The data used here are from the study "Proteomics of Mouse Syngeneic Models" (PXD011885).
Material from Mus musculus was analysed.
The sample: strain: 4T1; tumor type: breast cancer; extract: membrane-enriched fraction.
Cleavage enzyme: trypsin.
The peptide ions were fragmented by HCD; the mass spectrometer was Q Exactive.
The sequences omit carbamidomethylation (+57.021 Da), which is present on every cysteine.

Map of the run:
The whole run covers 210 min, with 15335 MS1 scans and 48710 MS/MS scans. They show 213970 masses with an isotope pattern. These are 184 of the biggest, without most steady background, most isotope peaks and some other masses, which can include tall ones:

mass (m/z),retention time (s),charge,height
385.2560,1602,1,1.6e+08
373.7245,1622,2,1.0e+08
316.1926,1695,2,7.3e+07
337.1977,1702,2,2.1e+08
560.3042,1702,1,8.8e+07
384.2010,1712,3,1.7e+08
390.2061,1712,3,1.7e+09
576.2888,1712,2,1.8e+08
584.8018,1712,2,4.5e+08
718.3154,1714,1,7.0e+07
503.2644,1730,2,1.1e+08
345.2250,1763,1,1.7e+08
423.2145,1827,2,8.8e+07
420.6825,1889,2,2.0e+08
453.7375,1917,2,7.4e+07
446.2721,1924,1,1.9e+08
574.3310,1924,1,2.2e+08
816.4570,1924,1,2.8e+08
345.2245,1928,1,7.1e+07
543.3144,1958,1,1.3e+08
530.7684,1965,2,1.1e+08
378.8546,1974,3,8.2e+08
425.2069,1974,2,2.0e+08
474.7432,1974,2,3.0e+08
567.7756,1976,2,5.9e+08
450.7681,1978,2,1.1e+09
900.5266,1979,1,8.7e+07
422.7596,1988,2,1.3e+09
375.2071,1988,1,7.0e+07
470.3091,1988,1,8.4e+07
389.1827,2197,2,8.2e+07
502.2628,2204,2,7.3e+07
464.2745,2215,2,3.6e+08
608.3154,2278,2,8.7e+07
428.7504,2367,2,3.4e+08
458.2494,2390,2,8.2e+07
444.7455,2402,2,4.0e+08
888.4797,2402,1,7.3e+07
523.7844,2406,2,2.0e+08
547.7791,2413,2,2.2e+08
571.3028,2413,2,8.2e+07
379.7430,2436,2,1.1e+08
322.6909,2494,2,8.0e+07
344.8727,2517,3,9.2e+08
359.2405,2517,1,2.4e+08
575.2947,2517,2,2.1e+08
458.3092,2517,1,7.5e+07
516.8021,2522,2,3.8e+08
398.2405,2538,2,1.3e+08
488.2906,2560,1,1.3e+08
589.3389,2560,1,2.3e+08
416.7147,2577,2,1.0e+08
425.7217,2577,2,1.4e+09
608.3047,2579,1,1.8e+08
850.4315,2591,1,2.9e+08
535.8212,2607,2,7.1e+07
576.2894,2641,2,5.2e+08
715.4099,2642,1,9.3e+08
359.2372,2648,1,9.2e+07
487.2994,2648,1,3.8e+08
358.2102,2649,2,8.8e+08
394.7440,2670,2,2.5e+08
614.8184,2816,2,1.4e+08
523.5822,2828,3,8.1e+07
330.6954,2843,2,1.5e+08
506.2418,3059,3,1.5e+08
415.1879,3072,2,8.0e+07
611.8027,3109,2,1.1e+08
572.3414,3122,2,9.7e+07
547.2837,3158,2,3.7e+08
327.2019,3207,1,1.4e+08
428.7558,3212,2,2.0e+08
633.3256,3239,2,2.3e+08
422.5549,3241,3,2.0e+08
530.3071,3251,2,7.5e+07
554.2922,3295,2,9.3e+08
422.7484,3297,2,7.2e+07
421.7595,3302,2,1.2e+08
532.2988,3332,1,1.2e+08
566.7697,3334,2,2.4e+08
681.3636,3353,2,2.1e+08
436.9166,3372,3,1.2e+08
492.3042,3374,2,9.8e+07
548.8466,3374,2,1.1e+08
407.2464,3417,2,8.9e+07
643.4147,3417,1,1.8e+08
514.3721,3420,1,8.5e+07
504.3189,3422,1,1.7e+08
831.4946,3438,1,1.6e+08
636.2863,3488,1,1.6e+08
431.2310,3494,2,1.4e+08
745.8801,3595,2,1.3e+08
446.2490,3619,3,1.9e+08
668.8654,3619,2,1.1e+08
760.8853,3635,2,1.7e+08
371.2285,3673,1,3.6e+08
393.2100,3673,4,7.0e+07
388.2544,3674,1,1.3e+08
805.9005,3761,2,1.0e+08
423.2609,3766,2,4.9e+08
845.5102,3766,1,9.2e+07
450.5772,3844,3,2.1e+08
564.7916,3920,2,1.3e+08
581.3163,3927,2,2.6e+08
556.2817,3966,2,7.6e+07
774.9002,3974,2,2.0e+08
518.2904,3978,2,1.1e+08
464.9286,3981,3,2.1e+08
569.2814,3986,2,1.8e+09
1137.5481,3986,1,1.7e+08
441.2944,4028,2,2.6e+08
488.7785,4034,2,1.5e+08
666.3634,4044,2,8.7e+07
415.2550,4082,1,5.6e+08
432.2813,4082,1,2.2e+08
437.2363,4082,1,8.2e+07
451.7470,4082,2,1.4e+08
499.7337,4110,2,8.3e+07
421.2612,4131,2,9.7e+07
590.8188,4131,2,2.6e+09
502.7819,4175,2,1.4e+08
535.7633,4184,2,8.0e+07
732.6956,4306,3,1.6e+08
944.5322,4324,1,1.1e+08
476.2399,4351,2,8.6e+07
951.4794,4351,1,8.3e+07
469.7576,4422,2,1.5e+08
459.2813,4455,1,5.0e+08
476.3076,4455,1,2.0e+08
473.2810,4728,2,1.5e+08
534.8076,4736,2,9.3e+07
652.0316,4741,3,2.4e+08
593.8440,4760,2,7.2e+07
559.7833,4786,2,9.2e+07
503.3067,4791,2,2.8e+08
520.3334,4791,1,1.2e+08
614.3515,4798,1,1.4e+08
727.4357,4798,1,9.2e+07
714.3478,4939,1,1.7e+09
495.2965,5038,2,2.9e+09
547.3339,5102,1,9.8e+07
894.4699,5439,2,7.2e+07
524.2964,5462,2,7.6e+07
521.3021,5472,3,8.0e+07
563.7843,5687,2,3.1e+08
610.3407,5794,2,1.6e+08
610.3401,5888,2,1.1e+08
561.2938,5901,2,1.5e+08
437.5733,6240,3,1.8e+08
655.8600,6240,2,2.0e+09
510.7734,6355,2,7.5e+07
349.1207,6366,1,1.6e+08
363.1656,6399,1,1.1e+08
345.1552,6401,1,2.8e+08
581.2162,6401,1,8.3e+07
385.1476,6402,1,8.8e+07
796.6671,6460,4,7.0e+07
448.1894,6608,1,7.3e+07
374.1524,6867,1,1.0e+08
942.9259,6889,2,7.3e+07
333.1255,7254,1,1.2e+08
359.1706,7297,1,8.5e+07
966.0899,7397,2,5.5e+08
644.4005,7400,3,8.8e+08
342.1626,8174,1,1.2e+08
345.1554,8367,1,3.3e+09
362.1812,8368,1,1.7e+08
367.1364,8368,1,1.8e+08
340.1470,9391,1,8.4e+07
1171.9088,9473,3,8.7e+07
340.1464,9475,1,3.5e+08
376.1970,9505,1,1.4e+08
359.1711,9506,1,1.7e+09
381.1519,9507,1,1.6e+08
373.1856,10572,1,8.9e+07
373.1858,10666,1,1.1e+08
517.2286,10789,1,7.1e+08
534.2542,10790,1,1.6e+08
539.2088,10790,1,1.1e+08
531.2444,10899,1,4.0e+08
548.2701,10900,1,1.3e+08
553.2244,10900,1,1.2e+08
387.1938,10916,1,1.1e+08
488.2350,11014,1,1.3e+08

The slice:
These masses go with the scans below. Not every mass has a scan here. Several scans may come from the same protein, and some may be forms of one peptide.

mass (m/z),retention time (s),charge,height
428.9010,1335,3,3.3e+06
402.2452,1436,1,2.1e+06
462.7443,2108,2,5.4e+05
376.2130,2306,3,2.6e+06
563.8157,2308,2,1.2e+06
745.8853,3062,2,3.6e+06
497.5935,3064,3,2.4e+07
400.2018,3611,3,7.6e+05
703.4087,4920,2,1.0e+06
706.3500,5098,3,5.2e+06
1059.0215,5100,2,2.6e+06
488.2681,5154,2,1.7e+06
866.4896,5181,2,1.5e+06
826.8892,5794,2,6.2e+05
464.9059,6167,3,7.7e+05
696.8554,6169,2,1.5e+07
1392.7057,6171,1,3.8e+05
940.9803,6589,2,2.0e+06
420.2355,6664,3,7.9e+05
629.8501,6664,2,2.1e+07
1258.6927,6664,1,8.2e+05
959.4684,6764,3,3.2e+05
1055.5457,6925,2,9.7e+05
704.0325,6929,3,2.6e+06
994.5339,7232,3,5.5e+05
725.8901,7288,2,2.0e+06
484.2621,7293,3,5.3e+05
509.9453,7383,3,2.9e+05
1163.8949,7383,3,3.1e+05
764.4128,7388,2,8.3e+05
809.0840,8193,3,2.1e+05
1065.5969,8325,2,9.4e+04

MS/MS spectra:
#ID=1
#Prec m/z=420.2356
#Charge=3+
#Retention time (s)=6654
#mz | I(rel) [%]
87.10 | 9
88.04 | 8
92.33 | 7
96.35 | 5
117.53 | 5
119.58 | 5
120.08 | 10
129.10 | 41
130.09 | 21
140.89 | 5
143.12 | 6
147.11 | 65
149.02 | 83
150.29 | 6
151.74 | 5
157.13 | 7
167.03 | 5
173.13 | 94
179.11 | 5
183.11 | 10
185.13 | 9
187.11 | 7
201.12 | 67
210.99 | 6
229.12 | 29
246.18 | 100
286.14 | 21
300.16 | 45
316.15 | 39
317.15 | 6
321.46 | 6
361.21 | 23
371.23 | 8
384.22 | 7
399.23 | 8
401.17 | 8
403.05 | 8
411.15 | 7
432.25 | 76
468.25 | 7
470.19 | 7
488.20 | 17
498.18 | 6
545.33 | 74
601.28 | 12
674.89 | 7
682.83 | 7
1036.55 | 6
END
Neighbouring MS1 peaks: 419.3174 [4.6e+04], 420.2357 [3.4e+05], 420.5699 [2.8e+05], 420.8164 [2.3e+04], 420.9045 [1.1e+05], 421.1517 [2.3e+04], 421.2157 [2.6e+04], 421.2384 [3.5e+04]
Candidate: SLDLDGIIADVK (confidence 99%)
Source protein: Keratin, type II cytoskeletal 7 (Krt7, Q9DCV7) (or a close relative)
What each peak is: 88.04 [imm. D] | 129.10 [y1-18] | 130.09 [y1-17] | 147.11 [y1] | 157.13 [int IA-28] | 173.13 [a2] | 183.11 [b2-18] | 185.13 [int IA] | 201.12 [b2] | 229.12 [int LD] | 246.18 [y2] | 286.14 [int LDG] | 300.16 [int IAD] | 316.15 [b3] | 361.21 [y3] | 399.23 [int LDGI] | 401.17 [int DLDG] | 432.25 [y4] | 545.33 [y5] | 601.28 [b6]

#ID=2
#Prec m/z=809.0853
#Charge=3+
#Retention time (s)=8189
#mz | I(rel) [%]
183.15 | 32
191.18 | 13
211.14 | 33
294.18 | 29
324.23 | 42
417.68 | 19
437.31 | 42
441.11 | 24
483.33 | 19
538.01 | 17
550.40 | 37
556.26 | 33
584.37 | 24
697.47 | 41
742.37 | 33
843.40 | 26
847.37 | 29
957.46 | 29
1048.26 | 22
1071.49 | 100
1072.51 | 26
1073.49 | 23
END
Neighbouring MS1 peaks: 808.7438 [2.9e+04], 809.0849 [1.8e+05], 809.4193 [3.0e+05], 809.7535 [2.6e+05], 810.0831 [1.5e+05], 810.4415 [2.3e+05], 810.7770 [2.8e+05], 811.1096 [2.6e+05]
Candidate: LPILIFPEGTCINNTSVMMFK (confidence 99%)
Source protein: Glycerol-3-phosphate acyltransferase 4 (Gpat4, Q8K2C8) (or a close relative)
What each peak is: 183.15 [a2] | 211.14 [b2] | 294.18 [y2] | 324.23 [b3] | 437.31 [b4] | 550.40 [b5] | 556.26 [y4] | 697.47 [b6] | 742.37 [y6] | 843.40 [y7] | 957.46 [y8] | 1071.49 [y9]

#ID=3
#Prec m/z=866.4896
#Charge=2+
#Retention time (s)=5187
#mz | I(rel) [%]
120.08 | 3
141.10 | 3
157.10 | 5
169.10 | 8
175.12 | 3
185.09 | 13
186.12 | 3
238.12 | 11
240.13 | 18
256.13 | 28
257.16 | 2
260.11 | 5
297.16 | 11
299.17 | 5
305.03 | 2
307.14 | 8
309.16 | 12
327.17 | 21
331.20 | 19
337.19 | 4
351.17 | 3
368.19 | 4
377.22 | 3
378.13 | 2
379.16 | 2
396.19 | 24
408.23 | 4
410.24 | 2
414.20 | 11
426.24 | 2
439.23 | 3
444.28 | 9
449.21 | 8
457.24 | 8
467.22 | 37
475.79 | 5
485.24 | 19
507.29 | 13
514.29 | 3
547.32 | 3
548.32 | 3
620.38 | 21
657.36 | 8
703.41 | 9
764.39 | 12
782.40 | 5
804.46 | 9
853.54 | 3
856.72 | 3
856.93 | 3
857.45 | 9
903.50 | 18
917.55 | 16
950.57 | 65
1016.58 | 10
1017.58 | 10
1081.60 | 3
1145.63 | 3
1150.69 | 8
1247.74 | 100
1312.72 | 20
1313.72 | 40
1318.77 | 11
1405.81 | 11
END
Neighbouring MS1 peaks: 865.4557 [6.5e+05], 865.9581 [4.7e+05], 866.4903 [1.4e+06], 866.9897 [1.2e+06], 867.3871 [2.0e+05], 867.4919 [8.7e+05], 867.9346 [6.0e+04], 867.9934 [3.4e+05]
Candidate: SPAASAPSLPPAAAVLPSK (confidence 99%)
Source protein: Reticulon-4 (Rtn4, Q99P72)
What each peak is: 141.10 [int PA-28] | 157.10 [a2] | 169.10 [int PA] | 185.09 [b2] | 238.12 [b3-18] | 240.13 [int PAA] | 256.13 [b3] | 299.17 [a4] | 309.16 [b4-18] | 327.17 [b4] | 331.20 [y3] | 337.19 [int PPAA] | 396.19 [b5-18] | 408.23 [int PPAAA] | 410.24 [int PAAAV] | 414.20 [b5] | 444.28 [y4] | 457.24 [a6] | 467.22 [b6-18] | 475.79 [y10^2+] | 485.24 [b6] | 507.29 [int PPAAAV] | 703.41 [y15^2+] | 764.39 [b9-18] | 782.40 [b9] | 950.57 [y10] | 1150.69 [y12] | 1247.74 [y13] | 1318.77 [y14] | 1405.81 [y15]

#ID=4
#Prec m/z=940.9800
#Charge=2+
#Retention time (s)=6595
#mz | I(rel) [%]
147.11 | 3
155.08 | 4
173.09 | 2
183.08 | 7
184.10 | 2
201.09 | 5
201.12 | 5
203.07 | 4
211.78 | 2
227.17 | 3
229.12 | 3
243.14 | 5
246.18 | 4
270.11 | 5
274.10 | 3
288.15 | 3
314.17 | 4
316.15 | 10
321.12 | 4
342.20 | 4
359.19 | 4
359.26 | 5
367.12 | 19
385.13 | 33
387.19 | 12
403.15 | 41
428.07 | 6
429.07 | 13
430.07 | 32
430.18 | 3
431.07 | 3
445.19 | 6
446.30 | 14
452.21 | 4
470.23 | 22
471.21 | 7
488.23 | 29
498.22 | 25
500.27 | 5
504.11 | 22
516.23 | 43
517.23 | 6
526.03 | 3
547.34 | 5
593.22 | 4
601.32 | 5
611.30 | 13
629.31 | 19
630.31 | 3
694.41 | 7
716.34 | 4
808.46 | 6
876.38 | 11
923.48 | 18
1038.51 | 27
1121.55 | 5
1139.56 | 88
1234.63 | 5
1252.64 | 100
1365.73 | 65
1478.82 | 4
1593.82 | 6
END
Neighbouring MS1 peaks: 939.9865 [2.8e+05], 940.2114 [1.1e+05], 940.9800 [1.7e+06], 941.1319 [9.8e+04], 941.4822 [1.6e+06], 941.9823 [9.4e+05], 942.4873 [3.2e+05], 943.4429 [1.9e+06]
Candidate: EASDIILTDDNFTSIVK (confidence 99%)
Source protein: Plasma membrane calcium-transporting ATPase 1 (Atp2b1, G5E829) (or a close relative)
What each peak is: 147.11 [y1] | 173.09 [a2] | 183.08 [b2-18] | 201.09 [b2] | 201.12 [int SI] | 203.07 [int SD] | 227.17 [int II] | 229.12 [int DI] | 246.18 [y2] | 270.11 [b3-18] | 274.10 [int ASD] | 316.15 [int SDI] | 342.20 [int DII] | 359.26 [y3] | 385.13 [b4-18] | 387.19 [int ASDI] | 403.15 [b4] | 445.19 [int LTDD] | 446.30 [y4] | 488.23 [a5] | 498.22 [b5-18] | 516.23 [b5] | 547.34 [y5] | 601.32 [a6] | 611.30 [b6-18] | 629.31 [b6] | 694.41 [y6] | 808.46 [y7] | 923.48 [y8] | 1038.51 [y9] | 1121.55 [y10-18] | 1139.56 [y10] | 1234.63 [y11-18] | 1252.64 [y11] | 1365.73 [y12] | 1478.82 [y13] | 1593.82 [y14]

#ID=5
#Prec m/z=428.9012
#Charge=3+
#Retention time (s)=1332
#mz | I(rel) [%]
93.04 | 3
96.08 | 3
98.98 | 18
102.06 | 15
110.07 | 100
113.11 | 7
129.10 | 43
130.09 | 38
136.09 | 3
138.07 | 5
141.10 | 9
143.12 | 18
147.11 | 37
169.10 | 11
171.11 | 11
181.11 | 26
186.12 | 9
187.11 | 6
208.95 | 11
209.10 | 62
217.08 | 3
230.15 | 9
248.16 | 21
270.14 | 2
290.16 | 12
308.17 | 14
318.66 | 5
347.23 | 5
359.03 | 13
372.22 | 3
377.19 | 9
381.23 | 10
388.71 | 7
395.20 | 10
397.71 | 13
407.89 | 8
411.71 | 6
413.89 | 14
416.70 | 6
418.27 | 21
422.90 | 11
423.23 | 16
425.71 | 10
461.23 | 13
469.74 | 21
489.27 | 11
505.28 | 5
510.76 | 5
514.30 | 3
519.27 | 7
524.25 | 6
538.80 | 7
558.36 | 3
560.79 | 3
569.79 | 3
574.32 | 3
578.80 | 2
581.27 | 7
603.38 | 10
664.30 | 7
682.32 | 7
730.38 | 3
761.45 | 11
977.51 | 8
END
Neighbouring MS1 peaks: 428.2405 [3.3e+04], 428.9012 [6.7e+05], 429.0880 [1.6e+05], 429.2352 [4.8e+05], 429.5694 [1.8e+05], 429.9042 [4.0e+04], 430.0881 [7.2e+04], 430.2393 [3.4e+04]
Candidate: no peptide assigned

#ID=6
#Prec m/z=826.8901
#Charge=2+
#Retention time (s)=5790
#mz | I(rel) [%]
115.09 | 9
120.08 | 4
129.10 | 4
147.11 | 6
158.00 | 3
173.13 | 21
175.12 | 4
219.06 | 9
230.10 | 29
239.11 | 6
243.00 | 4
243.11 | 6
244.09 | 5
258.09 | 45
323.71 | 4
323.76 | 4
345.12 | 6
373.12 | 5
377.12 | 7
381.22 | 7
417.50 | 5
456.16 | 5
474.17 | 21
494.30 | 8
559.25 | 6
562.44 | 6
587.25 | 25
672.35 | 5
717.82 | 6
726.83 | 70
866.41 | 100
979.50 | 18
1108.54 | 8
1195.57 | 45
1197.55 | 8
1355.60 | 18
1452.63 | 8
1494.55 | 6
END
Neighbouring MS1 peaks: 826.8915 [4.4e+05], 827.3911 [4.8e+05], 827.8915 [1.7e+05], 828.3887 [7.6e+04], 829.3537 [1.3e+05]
Candidate: SLPCSELPCDLSFK (confidence 99%)
Source protein: Reticulon-4 (Rtn4, Q99P72)
What each peak is: 120.08 [imm. F] | 129.10 [y1-18] | 147.11 [y1] | 173.13 [a2] | 230.10 [int PC-28] | 258.09 [int PC] | 345.12 [int PCS] | 373.12 [int PCD] | 377.12 [int CSE] | 381.22 [y3] | 474.17 [int PCSE] | 494.30 [y4] | 587.25 [int PCSEL] | 717.82 [y12-18^2+] | 726.83 [y12^2+] | 866.41 [y7] | 979.50 [y8] | 1108.54 [y9] | 1195.57 [y10] | 1355.60 [y11] | 1452.63 [y12]

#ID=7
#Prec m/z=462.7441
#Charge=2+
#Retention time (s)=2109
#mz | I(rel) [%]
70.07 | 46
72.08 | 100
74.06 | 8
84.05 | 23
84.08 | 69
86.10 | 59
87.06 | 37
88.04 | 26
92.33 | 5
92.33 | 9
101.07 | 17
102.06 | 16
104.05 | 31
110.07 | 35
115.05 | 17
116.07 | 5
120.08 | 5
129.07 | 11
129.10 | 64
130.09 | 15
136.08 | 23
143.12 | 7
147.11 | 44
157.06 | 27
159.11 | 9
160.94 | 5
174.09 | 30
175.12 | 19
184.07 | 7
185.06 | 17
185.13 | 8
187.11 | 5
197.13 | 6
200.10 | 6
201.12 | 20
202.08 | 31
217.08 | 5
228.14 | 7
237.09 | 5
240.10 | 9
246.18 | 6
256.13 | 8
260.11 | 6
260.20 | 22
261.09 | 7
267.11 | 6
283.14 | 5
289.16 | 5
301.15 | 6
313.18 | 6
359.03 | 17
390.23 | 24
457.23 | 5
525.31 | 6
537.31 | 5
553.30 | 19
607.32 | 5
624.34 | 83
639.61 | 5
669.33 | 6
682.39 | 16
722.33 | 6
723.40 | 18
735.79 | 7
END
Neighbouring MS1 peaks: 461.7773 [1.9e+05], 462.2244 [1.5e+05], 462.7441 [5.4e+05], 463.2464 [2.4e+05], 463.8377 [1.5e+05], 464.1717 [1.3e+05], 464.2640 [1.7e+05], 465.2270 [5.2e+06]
Candidate: NSVAYSGVK (confidence 99%)
Source protein: Plasma membrane calcium-transporting ATPase 1 (Atp2b1, G5E829)
What each peak is: 72.08 [imm. V] | 84.08 [imm. K-17] | 87.06 [a1] | 129.10 [y1-18] | 130.09 [y1-17] | 136.08 [imm. Y] | 147.11 [y1] | 174.09 [a2] | 184.07 [b2-18] | 185.06 [b2-17] | 187.11 [y4-17^2+] | 202.08 [b2] | 246.18 [y2] | 283.14 [b3-18] | 301.15 [b3] | 390.23 [y4] | 553.30 [y5] | 624.34 [y6] | 723.40 [y7]

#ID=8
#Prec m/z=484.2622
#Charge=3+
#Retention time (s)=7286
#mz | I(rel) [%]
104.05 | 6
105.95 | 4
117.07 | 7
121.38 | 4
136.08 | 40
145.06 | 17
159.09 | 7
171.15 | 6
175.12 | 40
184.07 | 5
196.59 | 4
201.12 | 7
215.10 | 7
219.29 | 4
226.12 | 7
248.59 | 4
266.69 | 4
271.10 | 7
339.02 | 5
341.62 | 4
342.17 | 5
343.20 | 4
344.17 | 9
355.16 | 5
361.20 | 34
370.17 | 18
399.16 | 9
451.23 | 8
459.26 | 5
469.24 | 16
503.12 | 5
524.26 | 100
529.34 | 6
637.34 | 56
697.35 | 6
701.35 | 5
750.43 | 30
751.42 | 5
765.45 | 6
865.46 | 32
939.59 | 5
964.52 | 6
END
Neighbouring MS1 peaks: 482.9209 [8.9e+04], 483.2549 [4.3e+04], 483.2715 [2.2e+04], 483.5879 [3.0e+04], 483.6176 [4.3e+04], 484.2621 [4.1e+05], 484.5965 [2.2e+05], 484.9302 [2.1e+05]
Candidate: GSGSVVVDLLYWR (confidence 99%)
Source protein: a variant or close relative of Reticulon-4 (Rtn4, Q99P72)
What each peak is: 117.07 [a2] | 136.08 [imm. Y] | 145.06 [b2] | 159.09 [imm. W] | 175.12 [y1] | 184.07 [b3-18] | 215.10 [int VD] | 271.10 [b4-18] | 343.20 [int GSVV] | 344.17 [y2-17] | 361.20 [y2] | 370.17 [b5-18] | 469.24 [b6-18] | 524.26 [y3] | 637.34 [y4] | 701.35 [b8] | 750.43 [y5] | 865.46 [y6] | 964.52 [y7]

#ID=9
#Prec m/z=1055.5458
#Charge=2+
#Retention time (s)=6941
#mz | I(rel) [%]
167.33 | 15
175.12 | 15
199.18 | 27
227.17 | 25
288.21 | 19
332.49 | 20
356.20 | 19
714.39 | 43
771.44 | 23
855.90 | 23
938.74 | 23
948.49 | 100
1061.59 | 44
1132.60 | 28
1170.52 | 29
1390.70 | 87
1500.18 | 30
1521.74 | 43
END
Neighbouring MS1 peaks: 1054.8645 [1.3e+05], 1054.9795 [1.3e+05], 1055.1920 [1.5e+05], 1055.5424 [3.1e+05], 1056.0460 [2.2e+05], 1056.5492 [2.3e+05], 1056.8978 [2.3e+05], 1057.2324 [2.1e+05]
Candidate: LIFGGTMGSNALSFSGGPGALR (confidence 90%)
Source protein: Keratin, type II cytoskeletal 7 (Krt7, Q9DCV7) (or a close relative)
What each peak is: 175.12 [y1] | 199.18 [a2] | 227.17 [b2] | 288.21 [y2] | 714.39 [y8] | 948.49 [y10] | 1061.59 [y11] | 1132.60 [y12] | 1390.70 [y15] | 1521.74 [y16]

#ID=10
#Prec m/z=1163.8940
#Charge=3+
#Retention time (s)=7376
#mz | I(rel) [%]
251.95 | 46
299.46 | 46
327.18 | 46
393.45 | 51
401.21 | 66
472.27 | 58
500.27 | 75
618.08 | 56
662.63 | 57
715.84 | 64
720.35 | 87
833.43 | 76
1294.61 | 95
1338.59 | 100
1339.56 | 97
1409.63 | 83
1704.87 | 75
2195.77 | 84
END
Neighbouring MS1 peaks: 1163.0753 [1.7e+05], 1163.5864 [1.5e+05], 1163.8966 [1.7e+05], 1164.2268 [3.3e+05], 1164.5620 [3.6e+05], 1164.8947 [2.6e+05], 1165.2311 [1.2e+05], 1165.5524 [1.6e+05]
Candidate: VTEAVVATMPEGLTPDLVQEACESELNEATGTK (confidence 60%)
Source protein: Reticulon-4 (Rtn4, Q99P72), if the peptide is right
What each peak is: 401.21 [b4] | 500.27 [b5] | 720.35 [y7] | 1294.61 [y24^2+] | 1338.59 [y12] | 1409.63 [y13]

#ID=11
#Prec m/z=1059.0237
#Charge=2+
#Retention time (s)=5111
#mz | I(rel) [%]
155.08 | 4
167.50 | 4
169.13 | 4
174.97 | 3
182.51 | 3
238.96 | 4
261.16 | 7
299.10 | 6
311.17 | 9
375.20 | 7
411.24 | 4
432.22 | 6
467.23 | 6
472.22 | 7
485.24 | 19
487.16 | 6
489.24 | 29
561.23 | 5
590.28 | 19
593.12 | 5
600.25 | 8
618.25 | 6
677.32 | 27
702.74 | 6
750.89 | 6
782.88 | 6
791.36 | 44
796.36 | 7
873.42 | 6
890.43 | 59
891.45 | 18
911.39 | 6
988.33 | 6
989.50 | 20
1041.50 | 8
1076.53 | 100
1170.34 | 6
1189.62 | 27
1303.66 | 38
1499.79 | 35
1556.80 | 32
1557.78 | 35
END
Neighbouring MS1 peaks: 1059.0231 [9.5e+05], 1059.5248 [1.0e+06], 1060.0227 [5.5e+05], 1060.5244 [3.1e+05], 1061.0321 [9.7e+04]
Candidate: LSGDGMGPVNISVVNSTGGNGGK (confidence 99%)
Source protein: Keratin, type II cytoskeletal 7 (Krt7, Q9DCV7) (or a close relative)
What each peak is: 155.08 [int GP] | 261.16 [y3] | 311.17 [int PVN] | 375.20 [y4] | 432.22 [y5] | 472.22 [y6-17] | 489.24 [y6] | 561.23 [b6] | 590.28 [y7] | 600.25 [b7-18] | 618.25 [b7] | 677.32 [y8] | 791.36 [y9] | 796.36 [b9-18] | 873.42 [y10-17] | 890.43 [y10] | 911.39 [b10-17] | 989.50 [y11] | 1041.50 [b11] | 1076.53 [y12] | 1189.62 [y13] | 1303.66 [y14] | 1499.79 [y16] | 1556.80 [y17]

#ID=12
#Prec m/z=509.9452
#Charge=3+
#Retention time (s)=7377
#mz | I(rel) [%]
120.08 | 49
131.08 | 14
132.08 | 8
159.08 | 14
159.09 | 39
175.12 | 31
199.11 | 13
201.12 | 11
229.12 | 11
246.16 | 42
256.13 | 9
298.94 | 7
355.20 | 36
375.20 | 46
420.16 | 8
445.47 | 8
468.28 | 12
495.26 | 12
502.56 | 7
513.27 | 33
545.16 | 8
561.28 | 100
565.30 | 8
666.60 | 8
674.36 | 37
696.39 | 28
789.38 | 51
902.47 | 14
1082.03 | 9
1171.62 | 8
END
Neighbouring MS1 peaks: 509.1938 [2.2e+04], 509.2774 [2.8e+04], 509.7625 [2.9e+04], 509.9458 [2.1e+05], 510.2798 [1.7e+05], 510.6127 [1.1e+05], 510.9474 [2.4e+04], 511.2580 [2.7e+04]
Candidate: ASPTGVILDLWEAR (confidence 99%)
Source protein: Netrin receptor UNC5B (Unc5b, Q8K1S3)
What each peak is: 131.08 [a2] | 159.08 [b2] | 159.09 [imm. W] | 175.12 [y1] | 199.11 [int PT] | 201.12 [int LD-28] | 229.12 [int LD] | 246.16 [y2] | 256.13 [b3] | 355.20 [int PTGV] | 375.20 [y3] | 468.28 [int PTGVI] | 495.26 [b6-18] | 513.27 [b6] | 561.28 [y4] | 674.36 [y5] | 789.38 [y6] | 902.47 [y7]

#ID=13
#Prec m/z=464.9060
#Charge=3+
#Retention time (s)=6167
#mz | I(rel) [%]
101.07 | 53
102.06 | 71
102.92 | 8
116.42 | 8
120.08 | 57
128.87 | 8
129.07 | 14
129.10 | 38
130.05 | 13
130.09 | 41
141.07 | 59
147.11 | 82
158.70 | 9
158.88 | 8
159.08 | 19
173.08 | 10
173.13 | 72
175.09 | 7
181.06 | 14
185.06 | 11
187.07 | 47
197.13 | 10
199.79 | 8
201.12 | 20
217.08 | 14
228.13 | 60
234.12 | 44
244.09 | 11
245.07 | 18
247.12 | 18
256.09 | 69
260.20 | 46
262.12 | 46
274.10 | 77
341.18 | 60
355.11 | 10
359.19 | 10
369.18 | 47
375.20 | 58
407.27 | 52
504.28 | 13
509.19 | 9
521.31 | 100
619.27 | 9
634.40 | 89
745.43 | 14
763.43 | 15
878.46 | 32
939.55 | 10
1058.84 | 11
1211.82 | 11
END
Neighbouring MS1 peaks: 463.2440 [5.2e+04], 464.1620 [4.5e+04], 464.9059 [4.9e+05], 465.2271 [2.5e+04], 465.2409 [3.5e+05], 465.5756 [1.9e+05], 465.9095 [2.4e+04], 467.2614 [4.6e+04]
Candidate: ADSLQDEINFLK (confidence 99%)
Source protein: Keratin, type II cytoskeletal 7 (Krt7, Q9DCV7) (or a close relative)
What each peak is: 101.07 [imm. Q] | 102.06 [imm. E] | 120.08 [imm. F] | 129.10 [y1-18] | 130.09 [y1-17] | 147.11 [y1] | 159.08 [a2] | 173.13 [int SL-28] | 187.07 [b2] | 201.12 [int SL] | 217.08 [int DE-28] | 228.13 [int IN] | 234.12 [int NF-28] | 244.09 [int QD] | 245.07 [int DE] | 256.09 [b3-18] | 260.20 [y2] | 262.12 [int NF] | 274.10 [b3] | 369.18 [b4-18] | 375.20 [int INF] | 407.27 [y3] | 504.28 [y4-17] | 521.31 [y4] | 634.40 [y5] | 745.43 [y6-18] | 763.43 [y6] | 878.46 [y7]

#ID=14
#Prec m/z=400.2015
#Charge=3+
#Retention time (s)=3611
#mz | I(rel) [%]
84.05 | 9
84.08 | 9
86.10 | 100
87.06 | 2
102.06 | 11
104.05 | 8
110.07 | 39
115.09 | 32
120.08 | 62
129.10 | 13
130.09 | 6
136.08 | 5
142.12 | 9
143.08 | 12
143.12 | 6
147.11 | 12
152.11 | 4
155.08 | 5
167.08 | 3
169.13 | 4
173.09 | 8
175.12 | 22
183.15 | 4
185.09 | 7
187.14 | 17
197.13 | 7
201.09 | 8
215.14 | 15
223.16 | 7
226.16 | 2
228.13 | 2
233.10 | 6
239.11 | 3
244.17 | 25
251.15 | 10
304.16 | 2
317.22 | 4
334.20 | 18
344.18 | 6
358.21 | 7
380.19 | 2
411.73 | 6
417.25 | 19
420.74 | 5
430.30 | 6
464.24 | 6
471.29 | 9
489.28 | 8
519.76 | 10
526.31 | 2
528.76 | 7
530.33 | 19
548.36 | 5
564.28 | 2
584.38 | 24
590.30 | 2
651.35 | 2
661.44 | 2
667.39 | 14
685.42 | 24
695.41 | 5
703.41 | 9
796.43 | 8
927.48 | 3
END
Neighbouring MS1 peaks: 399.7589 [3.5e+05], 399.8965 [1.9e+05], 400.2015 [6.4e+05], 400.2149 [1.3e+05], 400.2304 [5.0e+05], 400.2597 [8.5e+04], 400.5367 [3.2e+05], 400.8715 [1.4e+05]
Candidate: AAEMEHLLER (confidence 99%)
Source protein: E3 ubiquitin-protein ligase synoviolin (Syvn1, Q9DBY1)
What each peak is: 84.05 [imm. E-18] | 86.10 [imm. L/I] | 102.06 [imm. E] | 104.05 [imm. M] | 110.07 [imm. H] | 115.09 [a2] | 143.08 [b2] | 173.09 [int AE-28] | 175.12 [y1] | 201.09 [int AE] | 223.16 [int HL-28] | 251.15 [int HL] | 304.16 [y2] | 334.20 [y5^2+] | 380.19 [int EHL] | 417.25 [y3] | 464.24 [y7^2+] | 519.76 [y8-18^2+] | 528.76 [y8^2+] | 530.33 [y4] | 564.28 [y9^2+] | 667.39 [y5] | 796.43 [y6] | 927.48 [y7]

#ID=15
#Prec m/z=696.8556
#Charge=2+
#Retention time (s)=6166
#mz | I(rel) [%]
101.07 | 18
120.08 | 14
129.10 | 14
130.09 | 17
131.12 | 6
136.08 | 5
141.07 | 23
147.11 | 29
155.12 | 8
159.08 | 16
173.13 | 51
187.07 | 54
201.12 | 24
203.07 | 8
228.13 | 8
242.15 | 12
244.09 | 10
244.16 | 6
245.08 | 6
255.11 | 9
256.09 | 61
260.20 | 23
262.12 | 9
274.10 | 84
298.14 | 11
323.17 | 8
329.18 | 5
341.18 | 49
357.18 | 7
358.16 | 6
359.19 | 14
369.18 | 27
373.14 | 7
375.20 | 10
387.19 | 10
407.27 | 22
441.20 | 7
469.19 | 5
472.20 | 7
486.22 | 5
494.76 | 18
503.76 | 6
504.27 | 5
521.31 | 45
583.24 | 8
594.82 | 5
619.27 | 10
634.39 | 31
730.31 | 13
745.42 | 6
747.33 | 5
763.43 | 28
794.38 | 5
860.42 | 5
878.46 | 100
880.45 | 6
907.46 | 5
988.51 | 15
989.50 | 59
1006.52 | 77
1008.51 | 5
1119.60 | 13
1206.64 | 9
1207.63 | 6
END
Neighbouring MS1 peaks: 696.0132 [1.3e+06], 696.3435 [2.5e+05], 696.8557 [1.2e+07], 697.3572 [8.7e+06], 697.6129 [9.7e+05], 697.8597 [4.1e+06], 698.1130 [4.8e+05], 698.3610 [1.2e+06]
The same neutral mass as scan 13, at another charge and at about the same time. Recurring here: scan 13's b3, y1, y2, y3, y4, y5, y6 and y7.
Candidate: ADSLQDEINFLK (confidence 99%)
Source protein: Keratin, type II cytoskeletal 7 (Krt7, Q9DCV7) (or a close relative)
What each peak is: 101.07 [imm. Q] | 120.08 [imm. F] | 129.10 [y1-18] | 130.09 [y1-17] | 147.11 [y1] | 159.08 [a2] | 173.13 [int SL-28] | 187.07 [b2] | 201.12 [int SL] | 203.07 [int DS] | 228.13 [int IN] | 242.15 [int LQ] | 244.09 [int QD] | 245.08 [int DE] | 256.09 [b3-18] | 260.20 [y2] | 262.12 [int NF] | 274.10 [b3] | 329.18 [int SLQ] | 357.18 [int LQD] | 359.19 [a4] | 369.18 [b4-18] | 373.14 [int QDE] | 375.20 [int INF] | 387.19 [b4] | 407.27 [y3] | 472.20 [int DEIN] | 486.22 [int LQDE] | 494.76 [y8-18^2+] | 503.76 [y8^2+] | 521.31 [y4] | 594.82 [y10-18^2+] | 634.39 [y5] | 745.42 [y6-18] | 763.43 [y6] | 878.46 [y7] | 988.51 [y8-18] | 989.50 [y8-17] | 1006.52 [y8] | 1119.60 [y9] | 1206.64 [y10]

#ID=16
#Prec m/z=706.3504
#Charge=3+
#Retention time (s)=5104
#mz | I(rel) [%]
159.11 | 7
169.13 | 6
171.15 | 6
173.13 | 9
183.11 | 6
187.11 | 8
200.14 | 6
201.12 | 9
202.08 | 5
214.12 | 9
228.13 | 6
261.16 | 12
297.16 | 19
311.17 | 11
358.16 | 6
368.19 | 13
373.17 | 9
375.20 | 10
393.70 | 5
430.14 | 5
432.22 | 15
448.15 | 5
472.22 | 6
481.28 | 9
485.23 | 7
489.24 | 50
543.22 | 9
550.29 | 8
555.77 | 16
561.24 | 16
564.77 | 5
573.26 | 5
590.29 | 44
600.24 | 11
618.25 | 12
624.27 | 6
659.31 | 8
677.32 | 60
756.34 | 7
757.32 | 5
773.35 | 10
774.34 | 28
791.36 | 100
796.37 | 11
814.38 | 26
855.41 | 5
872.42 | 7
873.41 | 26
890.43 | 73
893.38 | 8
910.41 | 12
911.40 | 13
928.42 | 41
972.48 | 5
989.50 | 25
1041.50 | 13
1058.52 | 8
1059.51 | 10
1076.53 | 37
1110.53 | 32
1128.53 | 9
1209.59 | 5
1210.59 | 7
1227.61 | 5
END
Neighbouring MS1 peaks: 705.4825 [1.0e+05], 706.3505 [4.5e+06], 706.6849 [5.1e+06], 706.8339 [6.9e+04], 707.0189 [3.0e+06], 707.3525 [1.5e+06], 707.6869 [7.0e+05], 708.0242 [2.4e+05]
The same neutral mass as scan 11, at another charge and at about the same time. Shared peaks include that scan's y5, y6, y7, y8, y9, y10, y11 and y12.
Candidate: LSGDGMGPVNISVVNSTGGNGGK (confidence 99%)
Source protein: Keratin, type II cytoskeletal 7 (Krt7, Q9DCV7) (or a close relative)
What each peak is: 173.13 [a2] | 183.11 [b2-18] | 187.11 [y2-17] | 200.14 [int NI-28] | 201.12 [b2] | 202.08 [int NS] | 214.12 [int VN] | 228.13 [int NI] | 261.16 [y3] | 311.17 [int PVN] | 368.19 [int GPVN] | 373.17 [b4] | 375.20 [y4] | 432.22 [y5] | 472.22 [y6-17] | 489.24 [y6] | 543.22 [b6-18] | 561.24 [b6] | 573.26 [y7-17] | 590.29 [y7] | 600.24 [b7-18] | 618.25 [b7] | 659.31 [y8-18] | 677.32 [y8] | 773.35 [y9-18] | 774.34 [y9-17] | 791.36 [y9] | 796.37 [b9-18] | 814.38 [b9] | 872.42 [y10-18] | 873.41 [y10-17] | 890.43 [y10] | 910.41 [b10-18] | 911.40 [b10-17] | 928.42 [b10] | 972.48 [y11-17] | 989.50 [y11] | 1041.50 [b11] | 1058.52 [y12-18] | 1059.51 [y12-17] | 1076.53 [y12] | 1110.53 [b12-18] | 1128.53 [b12] | 1209.59 [b13-18] | 1210.59 [b13-18 13C] | 1227.61 [b13]

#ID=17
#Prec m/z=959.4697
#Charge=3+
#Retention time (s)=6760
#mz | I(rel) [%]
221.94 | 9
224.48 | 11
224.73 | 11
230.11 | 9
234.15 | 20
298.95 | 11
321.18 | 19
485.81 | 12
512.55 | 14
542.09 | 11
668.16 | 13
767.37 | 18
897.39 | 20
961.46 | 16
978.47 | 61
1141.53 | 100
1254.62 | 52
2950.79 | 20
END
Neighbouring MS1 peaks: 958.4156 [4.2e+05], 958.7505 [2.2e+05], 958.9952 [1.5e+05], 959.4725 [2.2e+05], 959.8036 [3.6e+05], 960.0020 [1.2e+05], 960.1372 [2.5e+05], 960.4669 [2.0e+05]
Candidate: KETISLQMEEFNTAIYSNDDLLSSK (confidence 60%)
Source protein: Reticulon-4 (Rtn4, Q99P72), if the peptide is right
What each peak is: 234.15 [y2] | 321.18 [y3] | 767.37 [b13-18^2+] | 978.47 [y9] | 1141.53 [y10] | 1254.62 [y11]

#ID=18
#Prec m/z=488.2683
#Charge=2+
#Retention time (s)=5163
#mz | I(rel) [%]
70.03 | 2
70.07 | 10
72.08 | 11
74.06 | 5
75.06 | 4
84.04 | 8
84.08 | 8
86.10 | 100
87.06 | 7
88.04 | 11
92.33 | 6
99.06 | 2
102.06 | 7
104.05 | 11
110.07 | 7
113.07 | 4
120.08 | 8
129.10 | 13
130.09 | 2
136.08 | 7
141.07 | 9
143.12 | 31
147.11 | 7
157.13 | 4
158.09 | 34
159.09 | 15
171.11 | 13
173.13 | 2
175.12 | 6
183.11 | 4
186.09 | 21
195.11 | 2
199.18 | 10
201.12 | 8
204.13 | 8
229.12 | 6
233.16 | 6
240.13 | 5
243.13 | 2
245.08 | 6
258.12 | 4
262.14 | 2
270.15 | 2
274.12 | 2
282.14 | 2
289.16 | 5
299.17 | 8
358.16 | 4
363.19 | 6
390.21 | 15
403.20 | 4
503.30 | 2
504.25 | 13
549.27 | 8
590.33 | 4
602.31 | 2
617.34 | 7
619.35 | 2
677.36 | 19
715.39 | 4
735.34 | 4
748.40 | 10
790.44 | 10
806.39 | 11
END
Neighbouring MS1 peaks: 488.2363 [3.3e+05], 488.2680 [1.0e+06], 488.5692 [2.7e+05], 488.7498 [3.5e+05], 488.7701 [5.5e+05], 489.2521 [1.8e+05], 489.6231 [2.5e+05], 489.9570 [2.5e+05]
Candidate: NALSSLWGK (confidence 99%)
Source protein: Eukaryotic translation initiation factor 3 subunit E (Eif3e, P60229)
What each peak is: 84.08 [imm. K-17] | 86.10 [imm. L/I] | 87.06 [a1] | 129.10 [y1-18] | 130.09 [y1-17] | 147.11 [y1] | 158.09 [a2] | 159.09 [imm. W] | 173.13 [int LS-28] | 183.11 [int LS-18] | 186.09 [b2] | 201.12 [int LS] | 204.13 [y2] | 282.14 [b3-17] | 299.17 [b3] | 390.21 [y3] | 503.30 [y4] | 590.33 [y5] | 677.36 [y6] | 790.44 [y7]
Likely co-fragmented peptide: IDEVEEMLTNNR, 3+, precursor 488.24. Ions: 175.12 [y1] | 229.12 [b2] | 289.16 [y2] | 358.16 [b3] | 403.20 [y3] | 504.25 [y4] | 617.34 [y5]

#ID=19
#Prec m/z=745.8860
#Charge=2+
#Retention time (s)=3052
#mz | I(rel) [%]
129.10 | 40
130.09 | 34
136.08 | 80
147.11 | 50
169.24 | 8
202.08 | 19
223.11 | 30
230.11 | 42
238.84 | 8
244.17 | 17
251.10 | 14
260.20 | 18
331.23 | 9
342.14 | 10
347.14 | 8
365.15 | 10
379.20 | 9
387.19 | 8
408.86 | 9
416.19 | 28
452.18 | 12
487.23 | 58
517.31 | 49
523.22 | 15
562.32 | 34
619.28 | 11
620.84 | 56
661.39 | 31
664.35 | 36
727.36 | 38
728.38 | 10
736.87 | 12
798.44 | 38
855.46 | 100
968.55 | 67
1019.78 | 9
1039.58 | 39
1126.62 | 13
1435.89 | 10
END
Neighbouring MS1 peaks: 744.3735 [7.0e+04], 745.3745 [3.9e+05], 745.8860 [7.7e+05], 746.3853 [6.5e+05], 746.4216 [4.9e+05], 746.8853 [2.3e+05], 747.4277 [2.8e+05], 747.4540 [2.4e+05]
Candidate: YSNSALGHVNSTIK (confidence 99%)
Source protein: Reticulon-4 (Rtn4, Q99P72)
What each peak is: 129.10 [y1-18] | 130.09 [y1-17] | 136.08 [imm. Y] | 147.11 [y1] | 202.08 [int SN] | 223.11 [a2] | 251.10 [b2] | 260.20 [y2] | 347.14 [b3-18] | 365.15 [b3] | 452.18 [b4] | 523.22 [b5] | 562.32 [y5] | 619.28 [b6-17] | 620.84 [y12^2+] | 661.39 [y6] | 664.35 [y13^2+] | 736.87 [p-18^2+] | 798.44 [y7] | 855.46 [y8] | 968.55 [y9] | 1039.58 [y10] | 1126.62 [y11]

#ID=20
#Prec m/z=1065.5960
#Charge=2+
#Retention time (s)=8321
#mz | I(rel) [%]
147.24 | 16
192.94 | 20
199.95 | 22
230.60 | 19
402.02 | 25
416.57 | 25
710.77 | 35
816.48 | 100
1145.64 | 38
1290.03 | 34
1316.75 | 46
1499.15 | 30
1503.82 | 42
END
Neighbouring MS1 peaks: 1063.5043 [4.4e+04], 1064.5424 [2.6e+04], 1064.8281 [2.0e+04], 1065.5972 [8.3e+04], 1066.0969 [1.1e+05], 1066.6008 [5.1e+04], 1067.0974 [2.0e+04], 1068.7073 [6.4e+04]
Candidate: SIIEIASTGIESLPVNFALR (confidence 60%)
Source protein: Tripartite motif-containing protein 59 (Trim59, Q922Y2), if the peptide is right
What each peak is: 816.48 [y7] | 1145.64 [y10] | 1503.82 [y14]

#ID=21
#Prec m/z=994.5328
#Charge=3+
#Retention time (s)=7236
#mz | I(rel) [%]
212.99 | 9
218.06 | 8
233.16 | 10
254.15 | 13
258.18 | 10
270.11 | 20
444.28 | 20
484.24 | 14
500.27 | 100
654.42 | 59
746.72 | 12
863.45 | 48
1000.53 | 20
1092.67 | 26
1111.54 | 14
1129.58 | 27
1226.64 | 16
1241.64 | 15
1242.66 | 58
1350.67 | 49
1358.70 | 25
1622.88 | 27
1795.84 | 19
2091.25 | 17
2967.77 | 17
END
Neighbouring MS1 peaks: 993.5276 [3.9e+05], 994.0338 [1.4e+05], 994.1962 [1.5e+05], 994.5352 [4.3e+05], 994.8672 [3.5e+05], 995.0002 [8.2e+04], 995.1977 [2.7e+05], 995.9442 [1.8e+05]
Candidate: GPVYALQDSADKIPMTNSPLLDPLPSLK selected as M+1 (confidence 60%)
Source protein: Netrin receptor UNC5B (Unc5b, Q8K1S3), if the peptide is right
What each peak is: 254.15 [b3] | 444.28 [y4] | 654.42 [y6] | 1092.67 [y10] | 1358.70 [b13] | 1622.88 [y15]

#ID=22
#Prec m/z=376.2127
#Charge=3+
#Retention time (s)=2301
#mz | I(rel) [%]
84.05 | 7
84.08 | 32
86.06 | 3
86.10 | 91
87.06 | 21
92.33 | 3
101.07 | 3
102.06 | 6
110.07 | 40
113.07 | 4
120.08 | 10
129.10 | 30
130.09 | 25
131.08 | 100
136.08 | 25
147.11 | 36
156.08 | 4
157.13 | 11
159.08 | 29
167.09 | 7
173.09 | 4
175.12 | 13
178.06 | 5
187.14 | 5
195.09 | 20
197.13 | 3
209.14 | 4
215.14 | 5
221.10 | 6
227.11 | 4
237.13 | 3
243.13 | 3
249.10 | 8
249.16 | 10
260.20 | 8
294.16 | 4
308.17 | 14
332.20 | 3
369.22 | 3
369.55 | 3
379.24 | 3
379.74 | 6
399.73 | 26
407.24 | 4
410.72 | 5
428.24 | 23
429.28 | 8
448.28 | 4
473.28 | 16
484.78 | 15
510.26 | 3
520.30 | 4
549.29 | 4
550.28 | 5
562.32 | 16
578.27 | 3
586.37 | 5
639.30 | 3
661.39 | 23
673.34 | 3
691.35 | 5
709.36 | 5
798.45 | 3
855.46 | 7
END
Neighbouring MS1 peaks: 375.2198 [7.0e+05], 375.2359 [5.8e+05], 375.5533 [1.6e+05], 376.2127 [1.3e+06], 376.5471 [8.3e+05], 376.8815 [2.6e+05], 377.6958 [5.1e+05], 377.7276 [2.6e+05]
Relative to scan 19, the neutral mass is about 364.14 Da lighter. The peaks in common include scan 19's y1, y2, y5, y6, y7 and y8. Moved by the same mass: scan 19's b5 to 159.08 (b2 here).
Candidate: SALGHVNSTIK (confidence 99%)
Source protein: Reticulon-4 (Rtn4, Q99P72)
What each peak is: 84.08 [imm. K-17] | 86.10 [imm. L/I] | 87.06 [imm. N] | 110.07 [imm. H] | 129.10 [y1-18] | 130.09 [y1-17] | 131.08 [a2] | 147.11 [y1] | 159.08 [b2] | 167.09 [int GH-28] | 187.14 [int TI-28] | 195.09 [int GH] | 197.13 [int TI-18] | 209.14 [int HV-28] | 215.14 [int TI] | 237.13 [int HV] | 260.20 [y2] | 294.16 [int GHV] | 308.17 [int LGH] | 399.73 [y7^2+] | 407.24 [int LGHV] | 428.24 [y8^2+] | 448.28 [y4] | 484.78 [y9^2+] | 520.30 [y10^2+] | 562.32 [y5] | 661.39 [y6] | 798.45 [y7] | 855.46 [y8]

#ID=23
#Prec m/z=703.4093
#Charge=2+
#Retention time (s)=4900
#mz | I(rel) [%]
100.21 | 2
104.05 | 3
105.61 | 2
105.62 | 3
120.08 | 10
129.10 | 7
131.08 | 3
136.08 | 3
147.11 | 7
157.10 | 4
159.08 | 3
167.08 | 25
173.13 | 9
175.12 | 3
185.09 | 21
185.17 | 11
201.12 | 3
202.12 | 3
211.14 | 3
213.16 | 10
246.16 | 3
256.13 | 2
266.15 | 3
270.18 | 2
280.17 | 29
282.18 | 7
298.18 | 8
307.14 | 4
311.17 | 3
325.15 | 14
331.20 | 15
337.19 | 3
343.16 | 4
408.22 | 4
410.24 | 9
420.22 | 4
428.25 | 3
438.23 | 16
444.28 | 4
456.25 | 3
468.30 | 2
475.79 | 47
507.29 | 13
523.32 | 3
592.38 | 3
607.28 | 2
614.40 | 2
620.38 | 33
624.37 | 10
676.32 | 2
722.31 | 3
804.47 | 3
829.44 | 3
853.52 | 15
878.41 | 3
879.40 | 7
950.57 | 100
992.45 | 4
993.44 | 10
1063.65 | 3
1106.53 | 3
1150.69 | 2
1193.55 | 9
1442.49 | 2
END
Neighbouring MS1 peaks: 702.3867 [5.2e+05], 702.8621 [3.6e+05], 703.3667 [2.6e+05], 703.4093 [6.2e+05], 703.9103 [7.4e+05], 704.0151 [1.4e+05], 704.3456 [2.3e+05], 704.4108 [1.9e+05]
Relative to scan 3, this peptide measures about 326.16 Da lighter. The peaks in common include scan 3's y3, y4, y10, y10^2+ and y12. Shifted by that mass: scan 3's b6 to 159.08 (b2 here), b9 to 456.25 (b5 here).
Candidate: SAPSLPPAAAVLPSK (confidence 99%)
Source protein: Reticulon-4 (Rtn4, Q99P72)
What each peak is: 129.10 [y1-18] | 131.08 [a2] | 147.11 [y1] | 157.10 [int PS-28] | 159.08 [b2] | 167.08 [int PS-18] | 173.13 [int SL-28] | 185.09 [int PS] | 185.17 [int VL-28] | 201.12 [int SL] | 211.14 [int LP] | 213.16 [int VL] | 256.13 [b3] | 266.15 [int PPA] | 280.17 [int PSL-18] | 298.18 [int PSL] | 311.17 [int PAAA] | 325.15 [b4-18] | 331.20 [y3] | 337.19 [int PPAA] | 343.16 [b4] | 408.22 [int PPAAA] | 410.24 [int PAAAV] | 428.25 [a5] | 438.23 [b5-18] | 444.28 [y4] | 456.25 [b5] | 475.79 [y10^2+] | 507.29 [int PPAAAV] | 523.32 [y11-18^2+] | 614.40 [y6] | 624.37 [y13^2+] | 853.52 [y9] | 950.57 [y10] | 1063.65 [y11] | 1150.69 [y12]

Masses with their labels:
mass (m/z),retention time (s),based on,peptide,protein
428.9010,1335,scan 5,unlabelled,-
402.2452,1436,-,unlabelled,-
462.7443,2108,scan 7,NSVAYSGVK,Atp2b1
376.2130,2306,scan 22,SALGHVNSTIK,Rtn4
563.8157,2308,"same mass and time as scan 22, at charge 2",SALGHVNSTIK,Rtn4
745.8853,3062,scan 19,YSNSALGHVNSTIK,Rtn4
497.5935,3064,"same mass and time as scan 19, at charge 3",YSNSALGHVNSTIK,Rtn4
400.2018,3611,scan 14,AAEMEHLLER,Syvn1
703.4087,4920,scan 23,SAPSLPPAAAVLPSK,Rtn4
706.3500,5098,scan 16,LSGDGMGPVNISVVNSTGGNGGK,Krt7 (or a close relative)
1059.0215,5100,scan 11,LSGDGMGPVNISVVNSTGGNGGK,Krt7 (or a close relative)
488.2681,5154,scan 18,NALSSLWGK,Eif3e
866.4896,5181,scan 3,SPAASAPSLPPAAAVLPSK,Rtn4
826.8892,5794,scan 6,SLPCSELPCDLSFK,Rtn4
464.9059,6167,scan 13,ADSLQDEINFLK,Krt7 (or a close relative)
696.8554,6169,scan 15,ADSLQDEINFLK,Krt7 (or a close relative)
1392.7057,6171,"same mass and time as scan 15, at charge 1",ADSLQDEINFLK,Krt7 (or a close relative)
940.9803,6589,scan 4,EASDIILTDDNFTSIVK,Atp2b1 (or a close relative)
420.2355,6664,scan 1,SLDLDGIIADVK,Krt7 (or a close relative)
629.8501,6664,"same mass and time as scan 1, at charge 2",SLDLDGIIADVK,Krt7 (or a close relative)
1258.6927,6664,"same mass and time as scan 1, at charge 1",SLDLDGIIADVK,Krt7 (or a close relative)
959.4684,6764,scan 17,KETISLQMEEFNTAIYSNDDLLSSK (uncertain),"Rtn4, if the peptide is right"
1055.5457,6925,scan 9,LIFGGTMGSNALSFSGGPGALR,Krt7 (or a close relative)
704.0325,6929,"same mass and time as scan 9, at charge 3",LIFGGTMGSNALSFSGGPGALR,Krt7 (or a close relative)
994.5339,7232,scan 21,GPVYALQDSADKIPMTNSPLLDPLPSLK selected as M+1 (uncertain),"Unc5b, if the peptide is right"
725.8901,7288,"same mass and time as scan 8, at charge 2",GSGSVVVDLLYWR,a variant or close relative of Rtn4
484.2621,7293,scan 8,GSGSVVVDLLYWR,a variant or close relative of Rtn4
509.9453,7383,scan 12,ASPTGVILDLWEAR,Unc5b
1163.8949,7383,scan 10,VTEAVVATMPEGLTPDLVQEACESELNEATGTK (uncertain),"Rtn4, if the peptide is right"
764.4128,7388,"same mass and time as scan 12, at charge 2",ASPTGVILDLWEAR,Unc5b
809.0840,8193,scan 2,LPILIFPEGTCINNTSVMMFK,Gpat4 (or a close relative)
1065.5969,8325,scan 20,SIIEIASTGIESLPVNFALR (uncertain),"Trim59, if the peptide is right"

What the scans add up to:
- Scans 1, 9, 11, 13, 15 and 16: 4 peptides of Keratin, type II cytoskeletal 7 (Krt7, Q9DCV7). These scans cover residues 209-220, 248-259 and 397-441 of its 457 residues.
- Scans 3, 6, 8, 19, 22 and 23: 6 peptides of Reticulon-4 (Rtn4, Q99P72) or of its close relatives. Scans 10 and 17 may belong here too.
- Scans 4 and 7: 2 peptides of Plasma membrane calcium-transporting ATPase 1 (Atp2b1, G5E829). These scans cover residues 7-15 and 824-840 of its 1220 residues. 1 of the peptides could also come from a close relative.